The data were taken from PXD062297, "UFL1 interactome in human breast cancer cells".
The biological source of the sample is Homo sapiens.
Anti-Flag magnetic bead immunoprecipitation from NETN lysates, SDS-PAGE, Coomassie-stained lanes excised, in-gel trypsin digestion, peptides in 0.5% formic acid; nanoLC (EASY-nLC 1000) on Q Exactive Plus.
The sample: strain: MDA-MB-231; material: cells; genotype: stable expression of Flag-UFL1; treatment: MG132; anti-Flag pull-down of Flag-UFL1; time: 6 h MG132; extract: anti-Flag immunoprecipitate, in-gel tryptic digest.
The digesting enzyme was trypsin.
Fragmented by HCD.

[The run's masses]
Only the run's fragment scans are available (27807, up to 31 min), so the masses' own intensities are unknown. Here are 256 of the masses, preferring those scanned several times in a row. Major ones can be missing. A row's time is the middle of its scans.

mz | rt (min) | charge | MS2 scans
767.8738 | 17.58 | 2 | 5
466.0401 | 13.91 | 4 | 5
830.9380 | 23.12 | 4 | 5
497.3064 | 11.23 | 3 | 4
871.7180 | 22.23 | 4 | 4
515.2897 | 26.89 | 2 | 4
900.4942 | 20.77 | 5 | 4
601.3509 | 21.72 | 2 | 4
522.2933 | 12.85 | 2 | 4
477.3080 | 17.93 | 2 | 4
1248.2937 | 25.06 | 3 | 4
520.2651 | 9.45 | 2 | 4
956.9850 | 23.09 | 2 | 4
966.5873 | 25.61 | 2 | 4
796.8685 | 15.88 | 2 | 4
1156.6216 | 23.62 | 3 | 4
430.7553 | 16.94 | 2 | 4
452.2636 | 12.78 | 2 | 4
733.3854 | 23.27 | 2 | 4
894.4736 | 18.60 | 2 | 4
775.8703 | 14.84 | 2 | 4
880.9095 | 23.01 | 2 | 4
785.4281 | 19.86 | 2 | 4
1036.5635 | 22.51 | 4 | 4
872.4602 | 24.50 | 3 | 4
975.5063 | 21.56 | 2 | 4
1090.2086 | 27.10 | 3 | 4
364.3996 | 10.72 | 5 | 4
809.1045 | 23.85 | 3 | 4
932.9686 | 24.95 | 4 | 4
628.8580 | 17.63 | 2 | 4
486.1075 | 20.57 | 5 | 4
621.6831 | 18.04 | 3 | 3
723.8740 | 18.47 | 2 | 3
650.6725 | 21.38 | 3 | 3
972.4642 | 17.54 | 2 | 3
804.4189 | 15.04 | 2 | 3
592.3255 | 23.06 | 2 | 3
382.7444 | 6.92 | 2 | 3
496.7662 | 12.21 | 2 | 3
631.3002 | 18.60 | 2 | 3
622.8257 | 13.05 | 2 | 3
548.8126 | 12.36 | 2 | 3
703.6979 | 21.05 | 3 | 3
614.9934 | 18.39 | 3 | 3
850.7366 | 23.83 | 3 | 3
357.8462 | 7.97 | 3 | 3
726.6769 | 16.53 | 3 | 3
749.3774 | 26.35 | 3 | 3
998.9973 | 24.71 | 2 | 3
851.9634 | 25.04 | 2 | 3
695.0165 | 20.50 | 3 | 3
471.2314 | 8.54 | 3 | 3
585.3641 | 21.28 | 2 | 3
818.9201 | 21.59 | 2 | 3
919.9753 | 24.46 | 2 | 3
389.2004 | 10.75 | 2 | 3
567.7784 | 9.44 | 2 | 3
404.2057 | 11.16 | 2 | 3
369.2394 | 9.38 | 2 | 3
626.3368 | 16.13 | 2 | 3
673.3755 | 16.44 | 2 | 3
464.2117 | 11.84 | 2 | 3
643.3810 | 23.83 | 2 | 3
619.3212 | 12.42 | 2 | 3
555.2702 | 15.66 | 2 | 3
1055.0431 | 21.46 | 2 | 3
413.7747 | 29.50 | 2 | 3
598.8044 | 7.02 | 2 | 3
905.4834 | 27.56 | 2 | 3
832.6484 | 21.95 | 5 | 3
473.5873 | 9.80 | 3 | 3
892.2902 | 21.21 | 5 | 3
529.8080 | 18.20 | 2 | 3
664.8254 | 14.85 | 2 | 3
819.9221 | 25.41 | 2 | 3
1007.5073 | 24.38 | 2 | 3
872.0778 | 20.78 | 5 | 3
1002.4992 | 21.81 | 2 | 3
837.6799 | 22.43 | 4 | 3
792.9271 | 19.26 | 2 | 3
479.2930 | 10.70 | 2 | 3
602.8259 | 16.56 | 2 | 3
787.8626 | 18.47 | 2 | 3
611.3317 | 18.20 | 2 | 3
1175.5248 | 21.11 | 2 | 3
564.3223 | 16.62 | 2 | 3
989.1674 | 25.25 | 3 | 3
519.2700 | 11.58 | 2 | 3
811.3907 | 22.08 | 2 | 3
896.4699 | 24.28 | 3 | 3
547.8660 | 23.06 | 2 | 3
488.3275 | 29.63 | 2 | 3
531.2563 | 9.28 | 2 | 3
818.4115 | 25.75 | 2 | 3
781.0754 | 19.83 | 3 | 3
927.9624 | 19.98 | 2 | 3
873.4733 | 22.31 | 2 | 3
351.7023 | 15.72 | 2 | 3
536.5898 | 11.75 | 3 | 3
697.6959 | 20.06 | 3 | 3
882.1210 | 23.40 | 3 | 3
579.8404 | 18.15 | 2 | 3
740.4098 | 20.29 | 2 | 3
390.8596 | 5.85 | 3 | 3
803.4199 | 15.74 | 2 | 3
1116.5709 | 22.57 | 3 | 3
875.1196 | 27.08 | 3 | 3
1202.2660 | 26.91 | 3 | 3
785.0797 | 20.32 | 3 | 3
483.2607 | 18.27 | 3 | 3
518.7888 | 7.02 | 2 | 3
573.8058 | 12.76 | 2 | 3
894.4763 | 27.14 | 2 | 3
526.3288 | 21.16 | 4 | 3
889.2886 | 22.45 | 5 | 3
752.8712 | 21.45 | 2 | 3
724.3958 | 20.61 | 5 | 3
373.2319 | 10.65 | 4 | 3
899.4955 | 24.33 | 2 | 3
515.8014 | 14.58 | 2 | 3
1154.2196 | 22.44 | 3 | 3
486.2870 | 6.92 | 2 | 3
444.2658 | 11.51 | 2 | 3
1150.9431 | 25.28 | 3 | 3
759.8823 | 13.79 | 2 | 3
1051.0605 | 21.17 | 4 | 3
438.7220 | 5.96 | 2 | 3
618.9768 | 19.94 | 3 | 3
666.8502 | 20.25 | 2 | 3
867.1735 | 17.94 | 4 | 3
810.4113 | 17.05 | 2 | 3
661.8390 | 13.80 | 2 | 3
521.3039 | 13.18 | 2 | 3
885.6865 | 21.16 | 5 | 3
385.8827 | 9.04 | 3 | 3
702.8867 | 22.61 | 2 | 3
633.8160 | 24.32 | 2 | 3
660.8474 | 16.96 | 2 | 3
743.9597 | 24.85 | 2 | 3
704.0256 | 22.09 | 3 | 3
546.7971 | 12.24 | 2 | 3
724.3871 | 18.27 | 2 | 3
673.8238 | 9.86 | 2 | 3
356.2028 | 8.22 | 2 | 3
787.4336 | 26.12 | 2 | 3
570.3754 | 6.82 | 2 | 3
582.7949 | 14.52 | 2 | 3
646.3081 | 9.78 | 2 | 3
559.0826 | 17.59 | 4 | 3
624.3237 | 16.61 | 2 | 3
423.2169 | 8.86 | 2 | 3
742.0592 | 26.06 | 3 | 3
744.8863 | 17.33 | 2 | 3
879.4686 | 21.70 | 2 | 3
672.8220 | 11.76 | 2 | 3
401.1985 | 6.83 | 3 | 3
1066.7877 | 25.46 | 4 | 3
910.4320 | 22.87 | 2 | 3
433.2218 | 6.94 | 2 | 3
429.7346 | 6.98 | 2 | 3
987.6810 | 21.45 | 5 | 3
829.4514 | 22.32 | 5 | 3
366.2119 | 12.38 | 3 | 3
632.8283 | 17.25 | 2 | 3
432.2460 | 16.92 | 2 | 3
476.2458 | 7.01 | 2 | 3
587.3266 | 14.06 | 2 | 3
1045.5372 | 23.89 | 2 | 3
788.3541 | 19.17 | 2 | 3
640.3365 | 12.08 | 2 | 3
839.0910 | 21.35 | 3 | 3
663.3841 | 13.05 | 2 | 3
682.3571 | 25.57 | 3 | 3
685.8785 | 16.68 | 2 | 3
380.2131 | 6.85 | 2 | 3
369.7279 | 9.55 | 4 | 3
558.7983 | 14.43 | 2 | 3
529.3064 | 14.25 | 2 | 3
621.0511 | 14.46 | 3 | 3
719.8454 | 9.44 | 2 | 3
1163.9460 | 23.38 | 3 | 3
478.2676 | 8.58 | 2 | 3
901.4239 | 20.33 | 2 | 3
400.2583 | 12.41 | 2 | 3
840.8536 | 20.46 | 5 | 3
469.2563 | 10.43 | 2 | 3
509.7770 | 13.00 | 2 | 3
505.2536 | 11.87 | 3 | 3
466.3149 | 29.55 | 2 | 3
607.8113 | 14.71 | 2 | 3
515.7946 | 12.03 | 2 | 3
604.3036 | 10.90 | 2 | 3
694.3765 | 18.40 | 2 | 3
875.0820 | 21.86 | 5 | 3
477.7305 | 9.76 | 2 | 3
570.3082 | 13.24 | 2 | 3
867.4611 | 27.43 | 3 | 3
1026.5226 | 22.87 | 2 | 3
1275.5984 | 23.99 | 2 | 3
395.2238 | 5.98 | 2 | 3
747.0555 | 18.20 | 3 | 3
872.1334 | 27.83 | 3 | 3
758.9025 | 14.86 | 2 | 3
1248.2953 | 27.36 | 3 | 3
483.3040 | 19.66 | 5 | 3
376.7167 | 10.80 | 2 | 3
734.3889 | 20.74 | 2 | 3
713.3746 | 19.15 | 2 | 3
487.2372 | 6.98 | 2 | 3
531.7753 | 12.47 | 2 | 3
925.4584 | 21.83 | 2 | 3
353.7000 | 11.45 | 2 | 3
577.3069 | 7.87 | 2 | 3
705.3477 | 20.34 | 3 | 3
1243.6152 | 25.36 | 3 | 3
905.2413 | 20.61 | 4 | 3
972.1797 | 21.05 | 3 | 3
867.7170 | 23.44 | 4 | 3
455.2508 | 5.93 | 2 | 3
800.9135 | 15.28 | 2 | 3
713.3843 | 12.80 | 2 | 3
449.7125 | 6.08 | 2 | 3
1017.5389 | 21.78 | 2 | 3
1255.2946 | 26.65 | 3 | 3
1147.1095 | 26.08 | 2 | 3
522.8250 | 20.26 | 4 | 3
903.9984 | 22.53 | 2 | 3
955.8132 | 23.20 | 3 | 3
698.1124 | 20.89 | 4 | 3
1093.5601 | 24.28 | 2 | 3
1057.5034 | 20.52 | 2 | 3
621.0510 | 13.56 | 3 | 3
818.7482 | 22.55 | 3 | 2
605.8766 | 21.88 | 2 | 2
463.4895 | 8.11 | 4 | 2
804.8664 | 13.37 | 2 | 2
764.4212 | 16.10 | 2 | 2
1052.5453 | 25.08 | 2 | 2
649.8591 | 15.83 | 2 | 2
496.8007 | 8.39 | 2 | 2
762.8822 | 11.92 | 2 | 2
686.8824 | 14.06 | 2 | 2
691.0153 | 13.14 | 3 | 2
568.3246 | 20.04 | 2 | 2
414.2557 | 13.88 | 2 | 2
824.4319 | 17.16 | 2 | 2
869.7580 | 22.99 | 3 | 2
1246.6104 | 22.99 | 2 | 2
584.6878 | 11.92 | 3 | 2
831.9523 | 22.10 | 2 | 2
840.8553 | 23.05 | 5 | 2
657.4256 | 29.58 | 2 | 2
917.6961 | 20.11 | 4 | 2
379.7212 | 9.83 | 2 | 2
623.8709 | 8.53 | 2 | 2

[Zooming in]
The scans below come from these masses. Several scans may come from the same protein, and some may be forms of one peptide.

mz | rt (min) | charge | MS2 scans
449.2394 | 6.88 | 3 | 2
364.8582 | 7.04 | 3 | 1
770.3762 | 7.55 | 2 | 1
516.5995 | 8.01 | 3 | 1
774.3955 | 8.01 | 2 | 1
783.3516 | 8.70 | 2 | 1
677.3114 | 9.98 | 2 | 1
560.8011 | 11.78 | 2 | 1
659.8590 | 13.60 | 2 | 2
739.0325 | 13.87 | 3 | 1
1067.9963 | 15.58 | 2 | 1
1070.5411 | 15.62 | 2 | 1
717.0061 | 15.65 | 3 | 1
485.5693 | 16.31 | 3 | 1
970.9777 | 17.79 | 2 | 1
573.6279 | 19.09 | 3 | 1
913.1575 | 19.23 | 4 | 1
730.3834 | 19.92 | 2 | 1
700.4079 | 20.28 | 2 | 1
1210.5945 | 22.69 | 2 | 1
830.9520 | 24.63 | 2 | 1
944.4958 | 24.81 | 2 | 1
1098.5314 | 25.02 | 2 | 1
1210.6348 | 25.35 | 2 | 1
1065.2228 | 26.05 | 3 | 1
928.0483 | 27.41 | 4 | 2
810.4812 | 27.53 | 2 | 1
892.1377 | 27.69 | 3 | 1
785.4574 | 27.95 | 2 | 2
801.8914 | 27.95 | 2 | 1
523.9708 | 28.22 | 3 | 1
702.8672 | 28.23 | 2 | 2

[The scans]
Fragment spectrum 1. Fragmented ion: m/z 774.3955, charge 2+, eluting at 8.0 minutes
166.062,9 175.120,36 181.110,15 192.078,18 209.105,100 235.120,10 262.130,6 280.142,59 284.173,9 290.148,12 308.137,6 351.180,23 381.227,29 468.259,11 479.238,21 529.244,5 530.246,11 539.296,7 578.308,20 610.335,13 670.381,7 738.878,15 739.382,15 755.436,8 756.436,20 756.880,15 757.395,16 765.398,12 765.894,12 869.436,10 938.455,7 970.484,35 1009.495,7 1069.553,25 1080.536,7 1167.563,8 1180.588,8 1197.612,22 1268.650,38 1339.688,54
Fragment matches: [(284.173, "y2 +HK"), (381.227, "y3 +P"), (468.259, "y4 +S"), (539.296, "y5 +A"), (610.335, "y6 +A"), (869.436, "y8 +C[Carbamidomethyl]V"), (970.484, "y9 +T"), (1069.553, "y10 +V"), (1197.612, "y11 +Q"), (1268.650, "y12 +A"), (1339.688, "y13 +A"), (738.878, "y14^2 +H"), (209.105, "b2 +AH"), (280.142, "b3 +A"), (351.180, "b4 +A"), (479.238, "b5 +Q"), (578.308, "b6 +V"), (938.455, "b9 +TC[Carbamidomethyl]V"), (1009.495, "b10 +A"), (1080.536, "b11 +A"), (1167.563, "b12 +S"), (1180.588, "y11-17"), (262.130, "b3-18"), (181.110, "a2"), (235.120, "PH internal"), (739.382, "y14^2+i")]
Possible peptides:
  AHAAQVTC[Carbamidomethyl]VAASPHK | 0.99

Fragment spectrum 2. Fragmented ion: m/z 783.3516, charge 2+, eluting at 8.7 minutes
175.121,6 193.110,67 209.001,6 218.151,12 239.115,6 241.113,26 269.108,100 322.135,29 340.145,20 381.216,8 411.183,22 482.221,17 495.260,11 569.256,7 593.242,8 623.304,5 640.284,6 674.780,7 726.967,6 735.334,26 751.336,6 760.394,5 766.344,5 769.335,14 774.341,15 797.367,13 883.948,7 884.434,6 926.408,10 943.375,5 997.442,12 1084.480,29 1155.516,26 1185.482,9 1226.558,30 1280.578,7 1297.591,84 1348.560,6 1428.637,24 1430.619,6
Fragment matches: [(218.151, "y2 +AK"), (381.216, "y3 +Y"), (495.260, "y4 +N"), (797.367, "y6 +C[Propionamide]Q"), (926.408, "y7 +E"), (997.442, "y8 +A"), (1084.480, "y9 +S"), (1155.516, "y10 +A"), (1226.558, "y11 +A"), (1297.591, "y12 +A"), (1428.637, "y13 +M"), (269.108, "b2 +HM"), (340.145, "b3 +A"), (411.183, "b4 +A"), (482.221, "b5 +A"), (569.256, "b6 +S"), (640.284, "b7 +A"), (769.335, "b8 +E"), (943.375, "b9 +C[Propionamide]"), (1185.482, "b11 +QN"), (593.242, "b11^2"), (1348.560, "b12 +Y"), (674.780, "b12^2"), (1280.578, "y12-17"), (322.135, "b3-18"), (241.113, "a2"), (774.341, "precursor-18^2")]
Possible peptides:
  HMAAASAEC[Propionamide]QNYAK | 0.90

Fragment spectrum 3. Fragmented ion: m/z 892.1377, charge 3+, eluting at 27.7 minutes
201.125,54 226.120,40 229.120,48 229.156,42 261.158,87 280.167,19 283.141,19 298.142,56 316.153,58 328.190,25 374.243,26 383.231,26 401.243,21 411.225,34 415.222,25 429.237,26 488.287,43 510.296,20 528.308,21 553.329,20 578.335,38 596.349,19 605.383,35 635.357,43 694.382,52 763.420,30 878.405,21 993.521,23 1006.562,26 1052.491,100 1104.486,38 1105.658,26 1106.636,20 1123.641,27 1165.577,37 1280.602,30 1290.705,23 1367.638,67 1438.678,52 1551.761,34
Fragment matches: [(261.158, "y2 +NK"), (374.243, "y3 +I"), (488.287, "y4 +N"), (635.357, "y5 +F"), (763.420, "y6 +Q"), (1052.491, "y8 +C[Carbamidomethyl]E"), (1165.577, "y9 +I"), (1280.602, "y10 +D"), (1367.638, "y11 +S"), (1438.678, "y12 +A"), (1551.761, "y13 +L"), (229.120, "b2 +LD"), (316.153, "b3 +S"), (429.237, "b4 +I"), (528.308, "b5 +V"), (1123.641, "b11"), (298.142, "b3-18"), (411.225, "b4-18"), (510.296, "b5-18"), (1006.562, "b10-18"), (201.125, "a2"), (401.243, "a4"), (226.120, "PQ internal"), (283.141, "GPQ internal"), (415.222, "DSIV internal")]
Possible peptides:
  LDSIVGPQLTVLASDIC[Carbamidomethyl]EQFNINK | 0.99

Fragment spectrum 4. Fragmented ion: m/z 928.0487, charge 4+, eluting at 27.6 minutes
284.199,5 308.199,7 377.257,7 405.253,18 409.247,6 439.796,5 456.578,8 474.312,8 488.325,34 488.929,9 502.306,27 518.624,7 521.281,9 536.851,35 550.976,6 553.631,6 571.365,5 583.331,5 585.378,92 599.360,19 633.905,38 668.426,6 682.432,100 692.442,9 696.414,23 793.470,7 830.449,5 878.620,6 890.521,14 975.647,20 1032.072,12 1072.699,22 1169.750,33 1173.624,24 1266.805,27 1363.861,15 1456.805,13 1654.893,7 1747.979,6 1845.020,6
Fragment matches: [(439.796, "y8^2"), (975.647, "y9 +P"), (488.325, "y9^2"), (1072.699, "y10 +P"), (536.851, "y10^2"), (1169.750, "y11 +P"), (585.378, "y11^2"), (1266.805, "y12 +P"), (633.905, "y12^2"), (1363.861, "y13 +P"), (682.432, "y13^2"), (284.199, "b3 +AVL"), (692.442, "b7"), (1456.805, "b14"), (1747.979, "b17 +PPP"), (1845.020, "b18 +P"), (308.199, "LPP internal"), (405.253, "PPPL internal"), (409.247, "LPPT internal"), (502.306, "PPPPL internal"), (583.331, "PPPPPP internal"), (599.360, "PPPPPL internal")]
Possible peptides:
  AVLPPTLPQPASHFPPPPPPPPLPPPPPPLAPVLLR | 0.90

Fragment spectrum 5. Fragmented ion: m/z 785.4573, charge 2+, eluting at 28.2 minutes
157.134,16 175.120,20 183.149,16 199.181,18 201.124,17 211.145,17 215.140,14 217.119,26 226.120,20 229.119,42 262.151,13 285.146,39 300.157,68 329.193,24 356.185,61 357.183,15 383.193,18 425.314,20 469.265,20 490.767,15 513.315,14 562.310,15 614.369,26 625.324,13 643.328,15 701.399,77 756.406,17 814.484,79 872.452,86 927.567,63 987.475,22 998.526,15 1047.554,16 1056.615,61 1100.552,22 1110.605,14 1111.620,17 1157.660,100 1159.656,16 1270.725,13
Fragment matches: [(175.120, "y1 +R"), (329.193, "y3 +GP"), (513.315, "y5 +AL"), (614.369, "y6 +T"), (701.399, "y7 +S"), (814.484, "y8 +L"), (927.567, "y9 +L"), (1056.615, "y10 +E"), (1157.660, "y11 +T"), (1270.725, "y12 +L"), (229.119, "b2 +LD"), (300.157, "b3 +A"), (643.328, "b6 +LTE"), (756.406, "b7 +L"), (625.324, "b6-18"), (1110.605, "b11-18"), (201.124, "a2"), (215.140, "LT internal")]
Possible peptides:
  LDALTELLSTALGPR | 0.90

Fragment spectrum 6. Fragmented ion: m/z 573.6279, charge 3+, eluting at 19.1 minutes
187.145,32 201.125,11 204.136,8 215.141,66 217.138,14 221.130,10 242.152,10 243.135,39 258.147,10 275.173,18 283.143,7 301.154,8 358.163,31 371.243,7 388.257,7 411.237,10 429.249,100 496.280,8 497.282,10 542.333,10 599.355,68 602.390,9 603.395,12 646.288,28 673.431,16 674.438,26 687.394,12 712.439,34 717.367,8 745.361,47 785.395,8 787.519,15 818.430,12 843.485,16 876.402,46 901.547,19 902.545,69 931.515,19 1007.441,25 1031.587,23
Fragment matches: [(204.136, "y2 +GK"), (275.173, "y3 +A"), (429.249, "y5 +PG"), (542.333, "y6 +L"), (599.355, "y7 +G"), (712.439, "y8 +I"), (843.485, "y9 +M"), (258.147, "b2 +KD[Methyl]"), (646.288, "b5 +C[Carbamidomethyl]EV"), (745.361, "b6 +V"), (876.402, "b7 +M"), (1007.441, "b8 +M"), (717.367, "a6"), (283.143, "PGAG internal")]
Possible peptides:
  KD[Methyl]C[Carbamidomethyl]EVVMMIGLPGAGK | 0.50
  K[Methyl]DC[Carbamidomethyl]EVVMMIGLPGAGK | 0.30
  KDC[Carbamidomethyl]E[Methyl]VVMMIGLPGAGK | 0.10

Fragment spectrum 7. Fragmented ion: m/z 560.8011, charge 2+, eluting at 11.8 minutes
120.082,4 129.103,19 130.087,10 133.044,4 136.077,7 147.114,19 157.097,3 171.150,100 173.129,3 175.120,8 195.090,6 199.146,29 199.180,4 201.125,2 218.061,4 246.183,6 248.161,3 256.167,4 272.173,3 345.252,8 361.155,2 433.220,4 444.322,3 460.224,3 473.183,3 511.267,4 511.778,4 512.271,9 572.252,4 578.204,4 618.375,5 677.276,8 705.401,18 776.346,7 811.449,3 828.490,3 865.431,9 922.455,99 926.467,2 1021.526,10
Fragment matches: [(147.114, "y1 +K"), (246.183, "y2 +V"), (345.252, "y3 +V"), (444.322, "y4 +V"), (618.375, "y5 +C[Propionamide]"), (705.401, "y6 +S"), (865.431, "y7 +C[Carbamidomethyl]"), (433.220, "y7^2"), (922.455, "y8 +G"), (1021.526, "y9 +V"), (511.267, "y9^2"), (199.146, "b2 +VV"), (256.167, "b3 +G"), (677.276, "b6 +C[Carbamidomethyl]SC[Propionamide]"), (776.346, "b7 +V"), (129.103, "y1-18"), (130.087, "y1-17"), (171.150, "a2"), (157.097, "VG internal"), (218.061, "GC[Carbamidomethyl] internal"), (361.155, "SC[Propionamide]V internal"), (460.224, "SC[Propionamide]VV internal"), (133.044, "C(cam) immonium")]
Possible peptides:
  VVGC[Carbamidomethyl]SC[Propionamide]VVVK | 0.90

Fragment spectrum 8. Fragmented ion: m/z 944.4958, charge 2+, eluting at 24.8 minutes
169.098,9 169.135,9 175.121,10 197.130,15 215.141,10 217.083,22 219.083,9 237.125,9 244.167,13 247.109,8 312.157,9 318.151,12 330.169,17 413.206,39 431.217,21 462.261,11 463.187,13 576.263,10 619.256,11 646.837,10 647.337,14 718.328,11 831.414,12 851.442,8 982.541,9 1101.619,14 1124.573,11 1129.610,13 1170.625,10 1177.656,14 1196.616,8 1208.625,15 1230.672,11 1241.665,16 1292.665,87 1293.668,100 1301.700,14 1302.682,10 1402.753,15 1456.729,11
Fragment matches: [(175.121, "y1 +R"), (1101.619, "y9"), (1230.672, "y10 +E"), (1301.700, "y11 +A"), (1402.753, "y12 +T"), (197.130, "b2 +VP"), (169.135, "a2")]
Possible peptides:
  VPASMTAEELTLEILDR | 0.90
Likely also present: TDITYPAGFMDVISIDK, 2+, precursor 943.47. Ions: b2 217.083, b3 330.169, b4 431.217, y4 462.261, y10 1124.573, y12 1292.665

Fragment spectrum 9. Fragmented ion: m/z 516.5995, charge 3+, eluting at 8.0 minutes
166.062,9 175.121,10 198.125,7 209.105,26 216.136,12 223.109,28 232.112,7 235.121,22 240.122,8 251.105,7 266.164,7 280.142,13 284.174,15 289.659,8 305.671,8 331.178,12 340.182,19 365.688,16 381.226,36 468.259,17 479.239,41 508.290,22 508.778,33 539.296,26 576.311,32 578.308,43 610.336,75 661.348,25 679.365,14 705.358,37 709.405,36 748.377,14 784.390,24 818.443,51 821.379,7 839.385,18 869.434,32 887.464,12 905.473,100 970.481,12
Same neutral mass as scan 1, at another charge and at about the same time. Shared peaks include scan 1's b6, y2, y3, y4, y5, y6, y8 and y9.
Fragment matches: [(284.174, "y2 +HK"), (381.226, "y3 +P"), (468.259, "y4 +S"), (539.296, "y5 +A"), (610.336, "y6 +A"), (305.671, "y6^2"), (709.405, "y7 +V"), (869.434, "y8 +C[Carbamidomethyl]"), (970.481, "y9 +T"), (209.105, "b2 +AH"), (280.142, "b3 +A"), (479.239, "b5 +AQ"), (240.122, "b5^2"), (578.308, "b6 +V"), (289.659, "b6^2"), (679.365, "b7 +T"), (340.182, "b7^2"), (839.385, "b8 +C[Carbamidomethyl]"), (266.164, "y2-18"), (661.348, "b7-18"), (331.178, "b7-18^2"), (821.379, "b8-18"), (235.121, "PH internal")]
Possible peptides:
  AHAAQVTC[Carbamidomethyl]VAASPHK | 0.99
Likely also present: KSLESINSR, 2+, precursor 517.29. Ions: y1 175.121, b2 216.136, y5 576.311, y6 705.358, y7 818.443, y8 905.473

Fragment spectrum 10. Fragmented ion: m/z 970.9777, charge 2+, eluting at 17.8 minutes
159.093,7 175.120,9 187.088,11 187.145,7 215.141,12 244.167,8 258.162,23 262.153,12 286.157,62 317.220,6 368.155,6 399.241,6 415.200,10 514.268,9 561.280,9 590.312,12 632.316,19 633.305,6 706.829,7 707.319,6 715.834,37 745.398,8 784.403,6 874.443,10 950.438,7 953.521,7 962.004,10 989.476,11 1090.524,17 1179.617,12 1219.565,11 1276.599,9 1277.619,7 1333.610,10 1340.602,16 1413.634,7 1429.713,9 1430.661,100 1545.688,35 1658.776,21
Fragment matches: [(175.120, "y1 +R"), (950.438, "y8"), (1340.602, "y12"), (215.141, "b2 +TL"), (286.157, "y2-17"), (1276.599, "y12-64"), (874.443, "b9-18"), (187.145, "a2")]
Possible peptides:
  TLVSTVGSM[Oxidation]VFNEGEAQR | 0.90
Likely also present: VWLDPNETNEIANANSR, 2+, precursor 971.97. Ions: y2 262.153, b3 399.241, b4 514.268, y5 561.280, y6 632.316, y7 745.398

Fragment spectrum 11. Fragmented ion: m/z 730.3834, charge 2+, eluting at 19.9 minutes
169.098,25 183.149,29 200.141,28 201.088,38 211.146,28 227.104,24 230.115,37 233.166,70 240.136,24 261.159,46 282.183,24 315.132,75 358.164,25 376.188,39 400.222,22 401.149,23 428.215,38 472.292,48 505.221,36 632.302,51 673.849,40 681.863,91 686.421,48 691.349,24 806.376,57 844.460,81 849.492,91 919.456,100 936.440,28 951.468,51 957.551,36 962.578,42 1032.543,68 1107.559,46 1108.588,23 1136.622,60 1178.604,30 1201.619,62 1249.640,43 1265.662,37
Fragment matches: none
Possible peptides: no reliable match

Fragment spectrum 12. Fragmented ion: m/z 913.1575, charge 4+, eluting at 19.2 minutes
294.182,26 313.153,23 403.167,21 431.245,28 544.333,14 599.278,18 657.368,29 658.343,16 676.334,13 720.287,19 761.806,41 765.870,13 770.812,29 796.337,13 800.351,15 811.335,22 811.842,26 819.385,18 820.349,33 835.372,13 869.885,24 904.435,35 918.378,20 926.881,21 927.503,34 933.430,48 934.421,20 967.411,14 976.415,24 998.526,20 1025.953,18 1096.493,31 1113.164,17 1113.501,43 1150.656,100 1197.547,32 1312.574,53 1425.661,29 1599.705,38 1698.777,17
Fragment matches: [(294.182, "y2 +FK"), (431.245, "y3 +H"), (544.333, "y4 +L"), (819.385, "y6 +C[Carbamidomethyl]D"), (933.430, "y7 +N"), (1096.493, "y8 +Y"), (1197.547, "y9 +T"), (599.278, "y9^2"), (1312.574, "y10 +D"), (1425.661, "y11 +L"), (1599.705, "y12 +C[Propionamide]"), (800.351, "y12^2"), (1698.777, "y13 +V"), (1113.164, "y27^3"), (313.153, "b3 +SPQ"), (926.881, "b16^2"), (976.415, "b17^2 +V"), (1025.953, "b18^2 +V"), (918.378, "b16-17^2"), (967.411, "b17-18^2"), (403.167, "C[Propionamide]LD internal"), (1113.501, "y27^3+i")]
Possible peptides:
  SPQPPVEEEDEHFDDTVVC[Propionamide]LDTYNC[Carbamidomethyl]DLHFK | 0.40
  something unlisted | 0.60

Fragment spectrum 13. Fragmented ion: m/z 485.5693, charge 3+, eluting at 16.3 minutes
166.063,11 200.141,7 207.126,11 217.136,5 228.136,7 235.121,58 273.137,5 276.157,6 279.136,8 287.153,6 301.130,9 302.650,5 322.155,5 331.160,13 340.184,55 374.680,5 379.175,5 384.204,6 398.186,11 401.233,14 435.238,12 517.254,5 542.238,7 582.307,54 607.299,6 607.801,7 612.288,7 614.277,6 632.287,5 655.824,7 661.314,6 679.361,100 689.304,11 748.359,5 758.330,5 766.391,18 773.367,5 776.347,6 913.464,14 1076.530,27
Fragment matches: [(279.136, "y2 +PY"), (435.238, "y3 +R"), (582.307, "y4 +F"), (679.361, "y5 +P"), (340.184, "y5^2"), (766.391, "y6 +S"), (913.464, "y7 +F"), (1076.530, "y8 +Y"), (607.299, "y9^2 +H"), (655.824, "y10^2 +P"), (379.175, "b4"), (542.238, "b5 +Y"), (689.304, "b6 +F"), (776.347, "b7 +S"), (758.330, "b7-18"), (661.314, "a6"), (207.126, "PH-28 internal"), (235.121, "PH internal"), (273.137, "HY-28 internal"), (301.130, "HY internal"), (322.155, "SPH internal"), (398.186, "PHY internal"), (401.233, "PFR internal"), (632.287, "PHYFS internal"), (607.801, "y9^2+i")]
Possible peptides:
  GSPHYFSPFRPY | 0.99

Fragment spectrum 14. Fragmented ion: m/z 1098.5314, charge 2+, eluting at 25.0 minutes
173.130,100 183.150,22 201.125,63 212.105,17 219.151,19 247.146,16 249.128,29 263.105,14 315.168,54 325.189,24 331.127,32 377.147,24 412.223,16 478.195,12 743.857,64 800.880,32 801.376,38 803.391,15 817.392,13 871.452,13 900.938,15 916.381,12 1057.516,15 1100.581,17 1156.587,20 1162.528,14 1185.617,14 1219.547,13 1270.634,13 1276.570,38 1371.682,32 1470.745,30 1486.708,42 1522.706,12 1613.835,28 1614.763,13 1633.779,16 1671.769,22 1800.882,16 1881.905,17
Fragment matches: [(249.128, "y2 +VM"), (1671.769, "y15"), (1881.905, "y17 +PL"), (201.125, "b2 +SI"), (315.168, "b3 +N"), (412.223, "b4 +P"), (1185.617, "b11"), (1371.682, "b13 +GE"), (1470.745, "b14 +V"), (1800.882, "b17 +TND"), (900.938, "b17^2"), (173.130, "a2"), (212.105, "NP internal"), (219.151, "FV-28 internal"), (247.146, "FV internal"), (263.105, "DF internal"), (325.189, "INP internal"), (331.127, "TND internal"), (377.147, "NDF internal"), (478.195, "TNDF internal")]
Possible peptides:
  SINPLGGFVHYGEVTNDFVM | 0.90

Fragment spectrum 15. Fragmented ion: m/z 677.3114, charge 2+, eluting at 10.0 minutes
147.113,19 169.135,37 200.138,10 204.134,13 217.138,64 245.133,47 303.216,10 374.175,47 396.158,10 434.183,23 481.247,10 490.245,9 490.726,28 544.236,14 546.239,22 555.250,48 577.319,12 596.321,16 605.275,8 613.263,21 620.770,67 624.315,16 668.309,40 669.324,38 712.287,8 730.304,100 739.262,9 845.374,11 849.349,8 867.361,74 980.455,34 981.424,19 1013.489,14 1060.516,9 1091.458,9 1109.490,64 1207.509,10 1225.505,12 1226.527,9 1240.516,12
Fragment matches: [(147.113, "y1 +K"), (204.134, "y2 +G"), (730.304, "y8"), (867.361, "y9 +H"), (434.183, "y9^2"), (980.455, "y10 +L"), (490.726, "y10^2"), (1109.490, "y11 +E"), (555.250, "y11^2"), (1240.516, "y12 +M"), (620.770, "y12^2"), (245.133, "b2 +LM"), (374.175, "b3 +E"), (624.315, "b5 +LH"), (1207.509, "b12"), (712.287, "y8-18"), (849.349, "y9-18"), (546.239, "y11-18^2"), (217.138, "a2"), (596.321, "a5"), (668.309, "precursor-18^2")]
Possible peptides:
  LMELHGEGSSSGK + a sodium ion in place of a proton (+21.982 Da) (site open) | 0.90

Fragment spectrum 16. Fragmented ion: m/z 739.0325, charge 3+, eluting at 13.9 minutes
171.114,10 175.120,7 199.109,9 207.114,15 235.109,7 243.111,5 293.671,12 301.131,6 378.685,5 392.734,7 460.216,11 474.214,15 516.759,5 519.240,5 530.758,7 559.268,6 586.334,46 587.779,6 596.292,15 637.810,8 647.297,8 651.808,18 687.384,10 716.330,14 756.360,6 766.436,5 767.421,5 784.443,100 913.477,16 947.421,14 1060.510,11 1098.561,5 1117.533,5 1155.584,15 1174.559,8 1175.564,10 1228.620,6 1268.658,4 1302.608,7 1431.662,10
Fragment matches: [(175.120, "y1 +R"), (586.334, "y5"), (293.671, "y5^2"), (687.384, "y6 +T"), (784.443, "y7 +P"), (913.477, "y8 +E"), (1098.561, "y10 +GQ"), (1155.584, "y11 +G"), (1268.658, "y12 +L"), (235.109, "b2 +SF"), (519.240, "b4 +FH"), (647.297, "b5 +Q"), (947.421, "b7 +HY"), (474.214, "b7^2"), (1060.510, "b8 +L"), (530.758, "b8^2"), (1117.533, "b9 +G"), (559.268, "b9^2"), (1174.559, "b10 +G"), (587.779, "b10^2"), (1302.608, "b11 +Q"), (651.808, "b11^2"), (1431.662, "b12 +E"), (716.330, "b12^2"), (207.114, "a2"), (171.114, "LG internal"), (199.109, "PT internal"), (243.111, "GGQ internal"), (301.131, "HY internal"), (1175.564, "b10+i")]
Possible peptides:
  SFFHQHYLGGQEPTPSNIR | 0.99

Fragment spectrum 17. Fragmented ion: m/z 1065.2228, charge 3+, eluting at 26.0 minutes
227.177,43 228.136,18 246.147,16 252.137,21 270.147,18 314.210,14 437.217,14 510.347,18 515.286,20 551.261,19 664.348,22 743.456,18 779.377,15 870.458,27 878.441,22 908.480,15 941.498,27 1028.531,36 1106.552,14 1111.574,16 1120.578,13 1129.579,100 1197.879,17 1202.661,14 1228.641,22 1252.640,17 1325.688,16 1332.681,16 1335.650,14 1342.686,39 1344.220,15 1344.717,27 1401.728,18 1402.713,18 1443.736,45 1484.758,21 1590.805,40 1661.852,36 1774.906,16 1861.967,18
Fragment matches: [(510.347, "y4"), (870.458, "y7 +C[Carbamidomethyl]AE"), (941.498, "y8 +A"), (1028.531, "y9 +S"), (1129.579, "y10 +T"), (1228.641, "y11 +V"), (1342.686, "y12 +N"), (1443.736, "y13 +T"), (1590.805, "y14 +F"), (1661.852, "y15 +A"), (1774.906, "y16 +L"), (1861.967, "y17 +S"), (227.177, "b2 +LL"), (314.210, "b3 +S"), (1332.681, "b13"), (1111.574, "y10-18"), (1401.728, "b14-18"), (1402.713, "b14-17"), (228.136, "NL internal")]
Possible peptides:
  LLSSGSFGNLENLSLAFTNVTSAC[Carbamidomethyl]AEHLIK | 0.90

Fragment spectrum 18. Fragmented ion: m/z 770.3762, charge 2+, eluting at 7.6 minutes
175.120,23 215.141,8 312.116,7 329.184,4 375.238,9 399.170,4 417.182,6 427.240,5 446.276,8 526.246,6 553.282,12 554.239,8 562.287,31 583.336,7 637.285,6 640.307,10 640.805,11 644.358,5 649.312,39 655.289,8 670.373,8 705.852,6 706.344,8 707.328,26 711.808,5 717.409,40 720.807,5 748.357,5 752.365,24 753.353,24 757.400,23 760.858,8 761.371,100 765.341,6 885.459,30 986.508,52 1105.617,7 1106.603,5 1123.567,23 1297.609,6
Fragment matches: [(175.120, "y1 +R"), (375.238, "y3 +SL"), (446.276, "y4 +A"), (583.336, "y5 +H"), (670.373, "y6 +S"), (757.400, "y7 +S"), (885.459, "y8 +Q"), (986.508, "y9 +T"), (1123.567, "y10 +H"), (562.287, "y10^2"), (1297.609, "y11 +C[Propionamide]"), (649.312, "y11^2"), (705.852, "y12^2 +L"), (417.182, "b3 +ELC[Propionamide]"), (554.239, "b4 +H"), (655.289, "b5 +T"), (553.282, "y10-18^2"), (640.307, "y11-18^2"), (399.170, "b3-18"), (637.285, "b5-18"), (765.341, "b6-18"), (215.141, "a2"), (526.246, "a4"), (761.371, "precursor-18^2"), (312.116, "C[Propionamide]H internal"), (640.805, "y11-18^2+i")]
Possible peptides:
  ELC[Propionamide]HTQSSHASLR | 0.90

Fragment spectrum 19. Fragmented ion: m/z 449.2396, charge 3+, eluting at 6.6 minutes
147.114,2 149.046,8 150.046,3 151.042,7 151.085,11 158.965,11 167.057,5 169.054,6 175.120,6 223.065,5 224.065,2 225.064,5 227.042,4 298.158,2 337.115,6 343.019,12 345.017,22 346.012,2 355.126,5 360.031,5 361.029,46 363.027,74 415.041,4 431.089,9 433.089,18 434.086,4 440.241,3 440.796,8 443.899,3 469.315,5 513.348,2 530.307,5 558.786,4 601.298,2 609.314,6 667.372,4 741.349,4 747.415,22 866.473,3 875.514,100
Fragment matches: [(175.120, "y1 +R"), (530.307, "y4 +QQV"), (667.372, "y5 +H"), (866.473, "y7 +AQ"), (558.786, "y9^2 +SY"), (609.314, "y10^2 +T")]
Possible peptides:
  KTSYAQHQQVR | 0.90

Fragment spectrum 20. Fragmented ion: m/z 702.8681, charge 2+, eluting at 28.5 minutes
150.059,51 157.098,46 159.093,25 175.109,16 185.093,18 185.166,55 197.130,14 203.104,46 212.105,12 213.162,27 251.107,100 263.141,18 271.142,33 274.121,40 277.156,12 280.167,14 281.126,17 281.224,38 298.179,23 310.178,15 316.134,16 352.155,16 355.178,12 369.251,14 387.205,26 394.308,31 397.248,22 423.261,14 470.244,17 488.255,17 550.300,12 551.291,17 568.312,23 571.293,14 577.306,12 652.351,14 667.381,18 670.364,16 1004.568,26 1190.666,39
Fragment matches: [(150.059, "y1 +M"), (251.107, "y2 +T"), (352.155, "y3 +T"), (157.098, "b2 +GV"), (271.142, "b3 +N"), (568.312, "b6 +PSL"), (667.381, "b7 +V"), (550.300, "b6-18"), (551.291, "b6-17"), (280.167, "PSL-18 internal"), (298.179, "PSL internal"), (387.205, "SWL internal"), (397.248, "PSLV internal"), (488.255, "SWLT internal"), (670.364, "PSLVSW internal"), (159.093, "W immonium")]
Possible peptides:
  GVNPSLVSWLTTM | 0.99

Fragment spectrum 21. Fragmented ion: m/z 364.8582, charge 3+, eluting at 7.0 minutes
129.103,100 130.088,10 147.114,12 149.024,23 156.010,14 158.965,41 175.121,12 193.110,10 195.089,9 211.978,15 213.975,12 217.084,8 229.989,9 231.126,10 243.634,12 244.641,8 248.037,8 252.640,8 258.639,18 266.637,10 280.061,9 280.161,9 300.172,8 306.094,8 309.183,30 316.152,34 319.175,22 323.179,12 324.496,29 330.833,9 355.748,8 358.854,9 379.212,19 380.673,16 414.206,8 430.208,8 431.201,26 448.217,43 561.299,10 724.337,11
Fragment matches: [(175.121, "y1 +R"), (319.175, "y3 +SG"), (448.217, "y4 +E"), (561.299, "y5 +I"), (414.206, "y7^2 +HE"), (266.637, "b4^2"), (323.179, "b5^2 +I"), (430.208, "y4-18"), (193.110, "b3-18^2"), (358.854, "precursor-18^3")]
Possible peptides:
  HKHEIESGR | 0.99

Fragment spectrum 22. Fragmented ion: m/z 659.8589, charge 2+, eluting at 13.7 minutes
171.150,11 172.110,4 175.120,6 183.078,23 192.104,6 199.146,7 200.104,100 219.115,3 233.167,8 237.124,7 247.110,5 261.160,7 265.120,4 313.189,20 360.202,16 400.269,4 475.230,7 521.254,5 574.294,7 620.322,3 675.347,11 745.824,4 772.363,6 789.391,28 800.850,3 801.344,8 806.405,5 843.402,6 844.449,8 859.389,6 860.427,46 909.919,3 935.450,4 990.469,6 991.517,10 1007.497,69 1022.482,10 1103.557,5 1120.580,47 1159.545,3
Fragment matches: [(175.120, "y1 +R"), (400.269, "y3 +KP"), (844.449, "y7"), (991.517, "y8 +F"), (1120.580, "y9 +E"), (199.146, "b2 +VV"), (1103.557, "y9-17"), (171.150, "a2")]
Possible peptides:
  VVEFSELDKPR | 0.99

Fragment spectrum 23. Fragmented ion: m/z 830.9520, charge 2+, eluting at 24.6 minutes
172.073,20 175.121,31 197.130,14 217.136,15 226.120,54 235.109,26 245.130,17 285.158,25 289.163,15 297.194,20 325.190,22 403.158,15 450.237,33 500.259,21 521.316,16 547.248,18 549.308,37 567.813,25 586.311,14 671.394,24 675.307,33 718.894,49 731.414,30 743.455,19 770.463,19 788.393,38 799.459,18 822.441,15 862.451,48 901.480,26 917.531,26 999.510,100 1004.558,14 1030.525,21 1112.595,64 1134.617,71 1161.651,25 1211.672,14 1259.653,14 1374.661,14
Fragment matches: [(175.121, "y1 +R"), (289.163, "y2 +N"), (731.414, "y6"), (862.451, "y7 +M"), (999.510, "y8 +H"), (500.259, "y8^2"), (1112.595, "y9 +L"), (1211.672, "y10 +V"), (718.894, "y12^2 +PQ"), (450.237, "b4"), (549.308, "b5 +V"), (799.459, "b7 +LH"), (1259.653, "b11"), (197.130, "a2"), (822.441, "precursor-17^2"), (226.120, "PQ internal"), (325.190, "PQV internal")]
Possible peptides:
  [Gln->pyro-Glu]-QLPQVLHMSELLNR | 0.99
Likely also present: DFSALESQLQDTQELLQEENR, 3+, precursor 831.74. Ions: y4 547.248, y5 675.307, y6 788.393, y7 901.480, y8 1030.525, y11 1374.661

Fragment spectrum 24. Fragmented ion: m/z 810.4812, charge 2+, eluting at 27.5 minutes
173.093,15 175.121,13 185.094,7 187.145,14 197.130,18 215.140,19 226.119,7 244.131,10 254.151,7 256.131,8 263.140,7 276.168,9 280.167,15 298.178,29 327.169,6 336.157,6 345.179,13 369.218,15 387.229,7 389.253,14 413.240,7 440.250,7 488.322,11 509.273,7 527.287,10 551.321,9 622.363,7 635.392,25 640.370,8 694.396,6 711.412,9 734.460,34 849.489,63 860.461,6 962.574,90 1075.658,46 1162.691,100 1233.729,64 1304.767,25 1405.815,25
Fragment matches: [(175.121, "y1 +R"), (276.168, "y2 +T"), (389.253, "y3 +L"), (488.322, "y4 +V"), (635.392, "y5 +F"), (734.460, "y6 +V"), (849.489, "y7 +D"), (962.574, "y8 +L"), (1075.658, "y9 +L"), (1162.691, "y10 +S"), (1233.729, "y11 +A"), (1304.767, "y12 +A"), (1405.815, "y13 +T"), (215.140, "b2 +LT"), (387.229, "b4 +TA"), (197.130, "b2-18"), (298.178, "b3-18"), (369.218, "b4-18"), (440.250, "b5-18"), (527.287, "b6-18"), (640.370, "b7-18"), (187.145, "a2"), (173.093, "TA internal"), (226.119, "TAA-18 internal"), (244.131, "TAA internal"), (345.179, "TTAA internal")]
Possible peptides:
  LTTAASLLDVFVLTR | 0.90

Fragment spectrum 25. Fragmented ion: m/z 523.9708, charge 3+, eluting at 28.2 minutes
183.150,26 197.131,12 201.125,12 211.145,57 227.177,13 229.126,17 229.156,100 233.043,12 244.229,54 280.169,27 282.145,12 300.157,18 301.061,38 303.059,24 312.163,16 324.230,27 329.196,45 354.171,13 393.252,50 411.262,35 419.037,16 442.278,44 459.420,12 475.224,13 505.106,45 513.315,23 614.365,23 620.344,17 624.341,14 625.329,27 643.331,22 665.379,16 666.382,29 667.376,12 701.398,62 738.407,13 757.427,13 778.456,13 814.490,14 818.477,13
The same neutral mass as scan 5, in a different charge state and at about the same time. Recurring here: scan 5's b3, b6, y3, y5, y6, y7 and y8.
Fragment matches: [(329.196, "y3 +GPR"), (442.278, "y4 +L"), (513.315, "y5 +A"), (614.365, "y6 +T"), (701.398, "y7 +S"), (814.490, "y8 +L"), (300.157, "b3 +LDA"), (643.331, "b6 +LTE"), (312.163, "y3-17"), (282.145, "b3-18"), (625.329, "b6-18"), (738.407, "b7-18"), (201.125, "a2")]
Possible peptides:
  LDALTELLSTALGPR | 0.99

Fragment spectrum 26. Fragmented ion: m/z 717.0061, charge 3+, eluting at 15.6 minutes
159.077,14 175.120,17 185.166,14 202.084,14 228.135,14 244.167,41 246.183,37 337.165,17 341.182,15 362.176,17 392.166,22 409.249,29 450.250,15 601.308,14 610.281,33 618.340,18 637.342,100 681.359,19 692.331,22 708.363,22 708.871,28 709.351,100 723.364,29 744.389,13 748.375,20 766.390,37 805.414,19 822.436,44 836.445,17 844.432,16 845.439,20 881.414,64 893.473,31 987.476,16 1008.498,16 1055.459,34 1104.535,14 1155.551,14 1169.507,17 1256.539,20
Fragment matches: [(246.183, "y2 +VK"), (409.249, "y3 +Y"), (637.342, "y5 +PM"), (766.390, "y6 +E"), (881.414, "y7 +D"), (1055.459, "y8 +C[Propionamide]"), (1169.507, "y9 +N"), (1256.539, "y10 +S"), (337.165, "b3 +QAH"), (450.250, "b4 +L"), (610.281, "b5 +C[Carbamidomethyl]"), (709.351, "b6 +V"), (822.436, "b7 +L"), (893.473, "b8 +A"), (748.375, "y6-18"), (692.331, "b6-17"), (805.414, "b7-17"), (681.359, "a6"), (159.077, "AS internal"), (202.084, "SN internal"), (392.166, "PMY internal")]
Possible peptides:
  QAHLC[Carbamidomethyl]VLASNC[Propionamide]DEPMYVK | 0.90

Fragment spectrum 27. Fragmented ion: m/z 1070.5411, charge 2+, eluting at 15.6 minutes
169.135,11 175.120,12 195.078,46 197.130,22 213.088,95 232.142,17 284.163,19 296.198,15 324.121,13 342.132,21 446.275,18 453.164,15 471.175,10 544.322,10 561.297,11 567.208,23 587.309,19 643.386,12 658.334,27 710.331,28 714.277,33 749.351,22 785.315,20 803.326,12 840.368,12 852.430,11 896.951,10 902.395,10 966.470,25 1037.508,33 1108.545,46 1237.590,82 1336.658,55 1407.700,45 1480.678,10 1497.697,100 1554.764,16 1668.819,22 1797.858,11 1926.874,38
Fragment matches: [(658.334, "y5"), (1497.697, "y12"), (749.351, "y12^2"), (896.951, "y15^2 +PVV"), (544.322, "b5"), (643.386, "b6 +V"), (1480.678, "y12-17")]
Possible peptides:
  FLSPVVPNYDNVHPNYHK | 0.60
  something unlisted | 0.40

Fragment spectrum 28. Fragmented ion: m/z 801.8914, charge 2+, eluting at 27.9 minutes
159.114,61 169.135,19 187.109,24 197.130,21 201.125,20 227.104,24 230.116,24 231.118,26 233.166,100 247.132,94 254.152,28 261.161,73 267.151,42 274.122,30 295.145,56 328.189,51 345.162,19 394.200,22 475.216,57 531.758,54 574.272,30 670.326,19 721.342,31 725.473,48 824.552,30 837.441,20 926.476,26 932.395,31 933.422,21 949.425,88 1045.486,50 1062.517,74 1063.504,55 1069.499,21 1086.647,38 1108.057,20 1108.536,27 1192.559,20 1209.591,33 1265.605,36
Fragment matches: [(247.132, "y2 +LD"), (394.200, "y3 +F"), (274.122, "b2 +LC[Carbamidomethyl]"), (345.162, "b3 +A"), (574.272, "b5 +TQ"), (721.342, "b6 +F"), (949.425, "b8 +NN"), (1062.517, "b9 +I"), (1209.591, "b10 +F"), (932.395, "b8-17"), (1045.486, "b9-17"), (1192.559, "b10-17")]
Possible peptides:
  LC[Carbamidomethyl]ATQFNNIFFLD | 0.99

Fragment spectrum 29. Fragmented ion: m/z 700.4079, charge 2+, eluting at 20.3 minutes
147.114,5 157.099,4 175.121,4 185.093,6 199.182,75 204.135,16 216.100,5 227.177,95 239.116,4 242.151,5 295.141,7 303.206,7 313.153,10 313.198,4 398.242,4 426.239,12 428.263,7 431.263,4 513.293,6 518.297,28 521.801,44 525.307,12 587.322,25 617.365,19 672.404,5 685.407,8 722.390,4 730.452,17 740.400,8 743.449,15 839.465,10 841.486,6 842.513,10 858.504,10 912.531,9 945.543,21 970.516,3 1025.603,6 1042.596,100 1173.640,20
Fragment matches: [(147.114, "y1 +K"), (204.135, "y2 +G"), (303.206, "y3 +V"), (431.263, "y4 +Q"), (518.297, "y5 +S"), (617.365, "y6 +V"), (730.452, "y7 +L"), (858.504, "y8 +Q"), (945.543, "y9 +S"), (1042.596, "y10 +P"), (521.801, "y10^2"), (1173.640, "y11 +M"), (587.322, "y11^2"), (227.177, "b2 +LL"), (841.486, "y8-17"), (513.293, "y10-17^2"), (199.182, "a2"), (157.099, "VG internal"), (185.093, "PS internal"), (216.100, "SQ internal"), (242.151, "QL internal"), (295.141, "PSQ-18 internal"), (313.153, "PSQ internal"), (426.239, "PSQL internal"), (525.307, "PSQLV internal")]
Possible peptides:
  LLMPSQLVSQVGK | 0.99

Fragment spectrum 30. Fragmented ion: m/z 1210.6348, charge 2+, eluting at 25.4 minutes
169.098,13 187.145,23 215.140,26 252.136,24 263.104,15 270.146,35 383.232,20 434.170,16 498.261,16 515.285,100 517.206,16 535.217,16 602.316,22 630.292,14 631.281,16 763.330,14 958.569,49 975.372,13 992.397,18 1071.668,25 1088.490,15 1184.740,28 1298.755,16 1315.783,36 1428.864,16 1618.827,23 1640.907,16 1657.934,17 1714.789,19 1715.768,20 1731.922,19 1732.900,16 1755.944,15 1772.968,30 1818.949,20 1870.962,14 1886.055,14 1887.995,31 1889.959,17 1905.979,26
Fragment matches: none
Possible peptides: no reliable match

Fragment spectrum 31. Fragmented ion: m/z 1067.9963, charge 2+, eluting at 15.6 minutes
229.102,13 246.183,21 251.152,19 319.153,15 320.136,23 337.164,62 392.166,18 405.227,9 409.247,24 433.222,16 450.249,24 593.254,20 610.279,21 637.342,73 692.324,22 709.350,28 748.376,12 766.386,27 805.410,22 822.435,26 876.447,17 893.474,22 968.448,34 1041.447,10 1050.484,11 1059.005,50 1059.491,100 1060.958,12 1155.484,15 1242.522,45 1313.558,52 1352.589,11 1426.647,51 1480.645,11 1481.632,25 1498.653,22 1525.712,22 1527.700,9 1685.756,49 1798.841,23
Against scan 26, the neutral mass is about 14.02 Da lighter. The peaks in common include that scan's b5, b6, b7, b8, y2, y3, y5 and y6. Shifted by that mass: that scan's y8 to 1041.447, y9 to 1155.484, y10 to 1242.522.
Fragment matches: [(246.183, "y2 +VK"), (409.247, "y3 +Y"), (637.342, "y5 +PM"), (766.386, "y6 +E"), (1041.447, "y8 +C[Carbamidomethyl]D"), (1155.484, "y9 +N"), (1242.522, "y10 +S"), (1313.558, "y11 +A"), (1426.647, "y12 +L"), (1525.712, "y13 +V"), (1685.756, "y14 +C[Carbamidomethyl]"), (1798.841, "y15 +L"), (968.448, "y16^2 +H"), (337.164, "b3 +QAH"), (450.249, "b4 +L"), (610.279, "b5 +C[Carbamidomethyl]"), (709.350, "b6 +V"), (822.435, "b7 +L"), (893.474, "b8 +A"), (1498.653, "b13"), (748.376, "y6-18"), (319.153, "b3-18"), (320.136, "b3-17"), (433.222, "b4-17"), (593.254, "b5-17"), (692.324, "b6-17"), (805.410, "b7-17"), (876.447, "b8-17"), (1352.589, "b12-17"), (1480.645, "b13-18"), (1481.632, "b13-17"), (1059.491, "precursor-17^2"), (229.102, "PM internal"), (251.152, "HL internal"), (392.166, "PMY internal")]
Possible peptides:
  QAHLC[Carbamidomethyl]VLASNC[Carbamidomethyl]DEPMYVK | 0.99

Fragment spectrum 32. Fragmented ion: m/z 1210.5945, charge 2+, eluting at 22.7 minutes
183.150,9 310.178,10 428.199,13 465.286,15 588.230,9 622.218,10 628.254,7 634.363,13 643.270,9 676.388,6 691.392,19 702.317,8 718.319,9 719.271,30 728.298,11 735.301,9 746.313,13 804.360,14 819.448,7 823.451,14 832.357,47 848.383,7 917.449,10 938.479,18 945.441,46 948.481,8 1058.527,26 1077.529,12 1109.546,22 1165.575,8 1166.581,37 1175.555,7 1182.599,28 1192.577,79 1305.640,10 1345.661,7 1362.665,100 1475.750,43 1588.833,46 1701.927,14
Fragment matches: [(310.178, "y2 +YK"), (634.363, "y5 +PQV"), (819.448, "y7 +QG"), (948.481, "y8 +E"), (1077.529, "y9 +E"), (1305.640, "y11 +ID"), (1362.665, "y12 +G"), (1475.750, "y13 +I"), (1588.833, "y14 +L"), (1701.927, "y15 +I"), (428.199, "b4"), (588.230, "b5 +C[Carbamidomethyl]"), (719.271, "b6 +M"), (832.357, "b7 +I"), (945.441, "b8 +L"), (1058.527, "b9 +I"), (183.150, "a2"), (804.360, "a7"), (917.449, "a8")]
Possible peptides:
  PLGC[Carbamidomethyl]C[Carbamidomethyl]MILIGIDEEQGPQVYK | 0.99

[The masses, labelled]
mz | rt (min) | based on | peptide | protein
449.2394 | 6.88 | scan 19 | KTSYAQHQQVR | RPS3A
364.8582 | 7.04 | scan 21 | HKHEIESGR | GTPBP1
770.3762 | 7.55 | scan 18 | ELC[Propionamide]HTQSSHASLR | RRBP1
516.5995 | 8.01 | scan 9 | AHAAQVTC[Carbamidomethyl]VAASPHK | WDR77
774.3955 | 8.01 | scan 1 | AHAAQVTC[Carbamidomethyl]VAASPHK | WDR77
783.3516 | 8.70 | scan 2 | HMAAASAEC[Propionamide]QNYAK | RRBP1
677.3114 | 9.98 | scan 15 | LMELHGEGSSSGK and a sodium ion in place of a proton (+21.982 Da), position not fixed by the fragments | RPS3A
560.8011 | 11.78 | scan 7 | VVGC[Carbamidomethyl]SC[Propionamide]VVVK | RPS12
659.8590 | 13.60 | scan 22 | VVEFSELDKPR | NOM1
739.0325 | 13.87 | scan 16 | SFFHQHYLGGQEPTPSNIR | BAG6
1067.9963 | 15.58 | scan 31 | QAHLC[Carbamidomethyl]VLASNC[Carbamidomethyl]DEPMYVK | RPS12
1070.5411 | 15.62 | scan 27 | FLSPVVPNYDNVHPNYHK (uncertain) | EIF3L, if the peptide is right
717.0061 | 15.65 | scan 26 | QAHLC[Carbamidomethyl]VLASNC[Propionamide]DEPMYVK | RPS12
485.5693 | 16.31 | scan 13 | GSPHYFSPFRPY | SRSF9
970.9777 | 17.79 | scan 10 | TLVSTVGSM[Oxidation]VFNEGEAQR | RRBP1
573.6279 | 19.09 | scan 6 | KD[Methyl]C[Carbamidomethyl]EVVMMIGLPGAGK (site uncertain) | HNRNPU
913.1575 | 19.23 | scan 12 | SPQPPVEEEDEHFDDTVVC[Propionamide]LDTYNC[Carbamidomethyl]DLHFK (only a guess) | HNRNPU, if the peptide is right
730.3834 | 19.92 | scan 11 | unknown | -
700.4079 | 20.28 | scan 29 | LLMPSQLVSQVGK | DDIT4
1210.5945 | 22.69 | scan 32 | PLGC[Carbamidomethyl]C[Carbamidomethyl]MILIGIDEEQGPQVYK | PSMA6
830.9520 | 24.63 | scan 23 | [Gln->pyro-Glu]-QLPQVLHMSELLNR | SKIC2
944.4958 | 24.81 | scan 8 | VPASMTAEELTLEILDR | ARAP1
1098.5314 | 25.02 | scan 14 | SINPLGGFVHYGEVTNDFVM | RPL3
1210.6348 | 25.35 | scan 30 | unknown | -
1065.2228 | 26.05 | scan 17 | LLSSGSFGNLENLSLAFTNVTSAC[Carbamidomethyl]AEHLIK | CMIP
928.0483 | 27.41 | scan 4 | AVLPPTLPQPASHFPPPPPPPPLPPPPPPLAPVLLR | PRR11
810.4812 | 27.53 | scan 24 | LTTAASLLDVFVLTR | SUN2
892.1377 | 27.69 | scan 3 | LDSIVGPQLTVLASDIC[Carbamidomethyl]EQFNINK | CCZ1
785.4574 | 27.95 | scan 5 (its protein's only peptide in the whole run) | LDALTELLSTALGPR | KCNN4 (rests on one peptide)
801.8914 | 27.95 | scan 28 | LC[Carbamidomethyl]ATQFNNIFFLD | CCZ1
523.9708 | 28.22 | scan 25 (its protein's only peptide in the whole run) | LDALTELLSTALGPR | KCNN4 (rests on one peptide)
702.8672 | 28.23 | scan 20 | GVNPSLVSWLTTM | BAG6

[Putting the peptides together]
- Scans 2, 10 and 18: 3 peptides of Ribosome-binding protein 1 (RRBP1, Q9P2E9). These scans cover residues 652-669, 890-902 and 1208-1221 of its 1410 residues.
- Scans 3 and 28: 2 peptides of Vacuolar fusion protein CCZ1 homolog (CCZ1, P86791). These scans cover residues 342-365 and 470-482 of its 482 residues.
- Scans 7, 26 and 31: 2 peptides of Small ribosomal subunit protein eS12 (RPS12, P25398). These scans cover residues 46-63 and 103-112 of its 132 residues.
- Scans 15 and 19: 2 peptides of Small ribosomal subunit protein eS1 (RPS3A, P61247). These scans cover residues 152-162 and 228-240 of its 264 residues.
- Scans 16 and 20: 2 peptides of Large proline-rich protein BAG6 (BAG6, P46379). These scans cover residues 787-805 and 905-917 of its 1132 residues.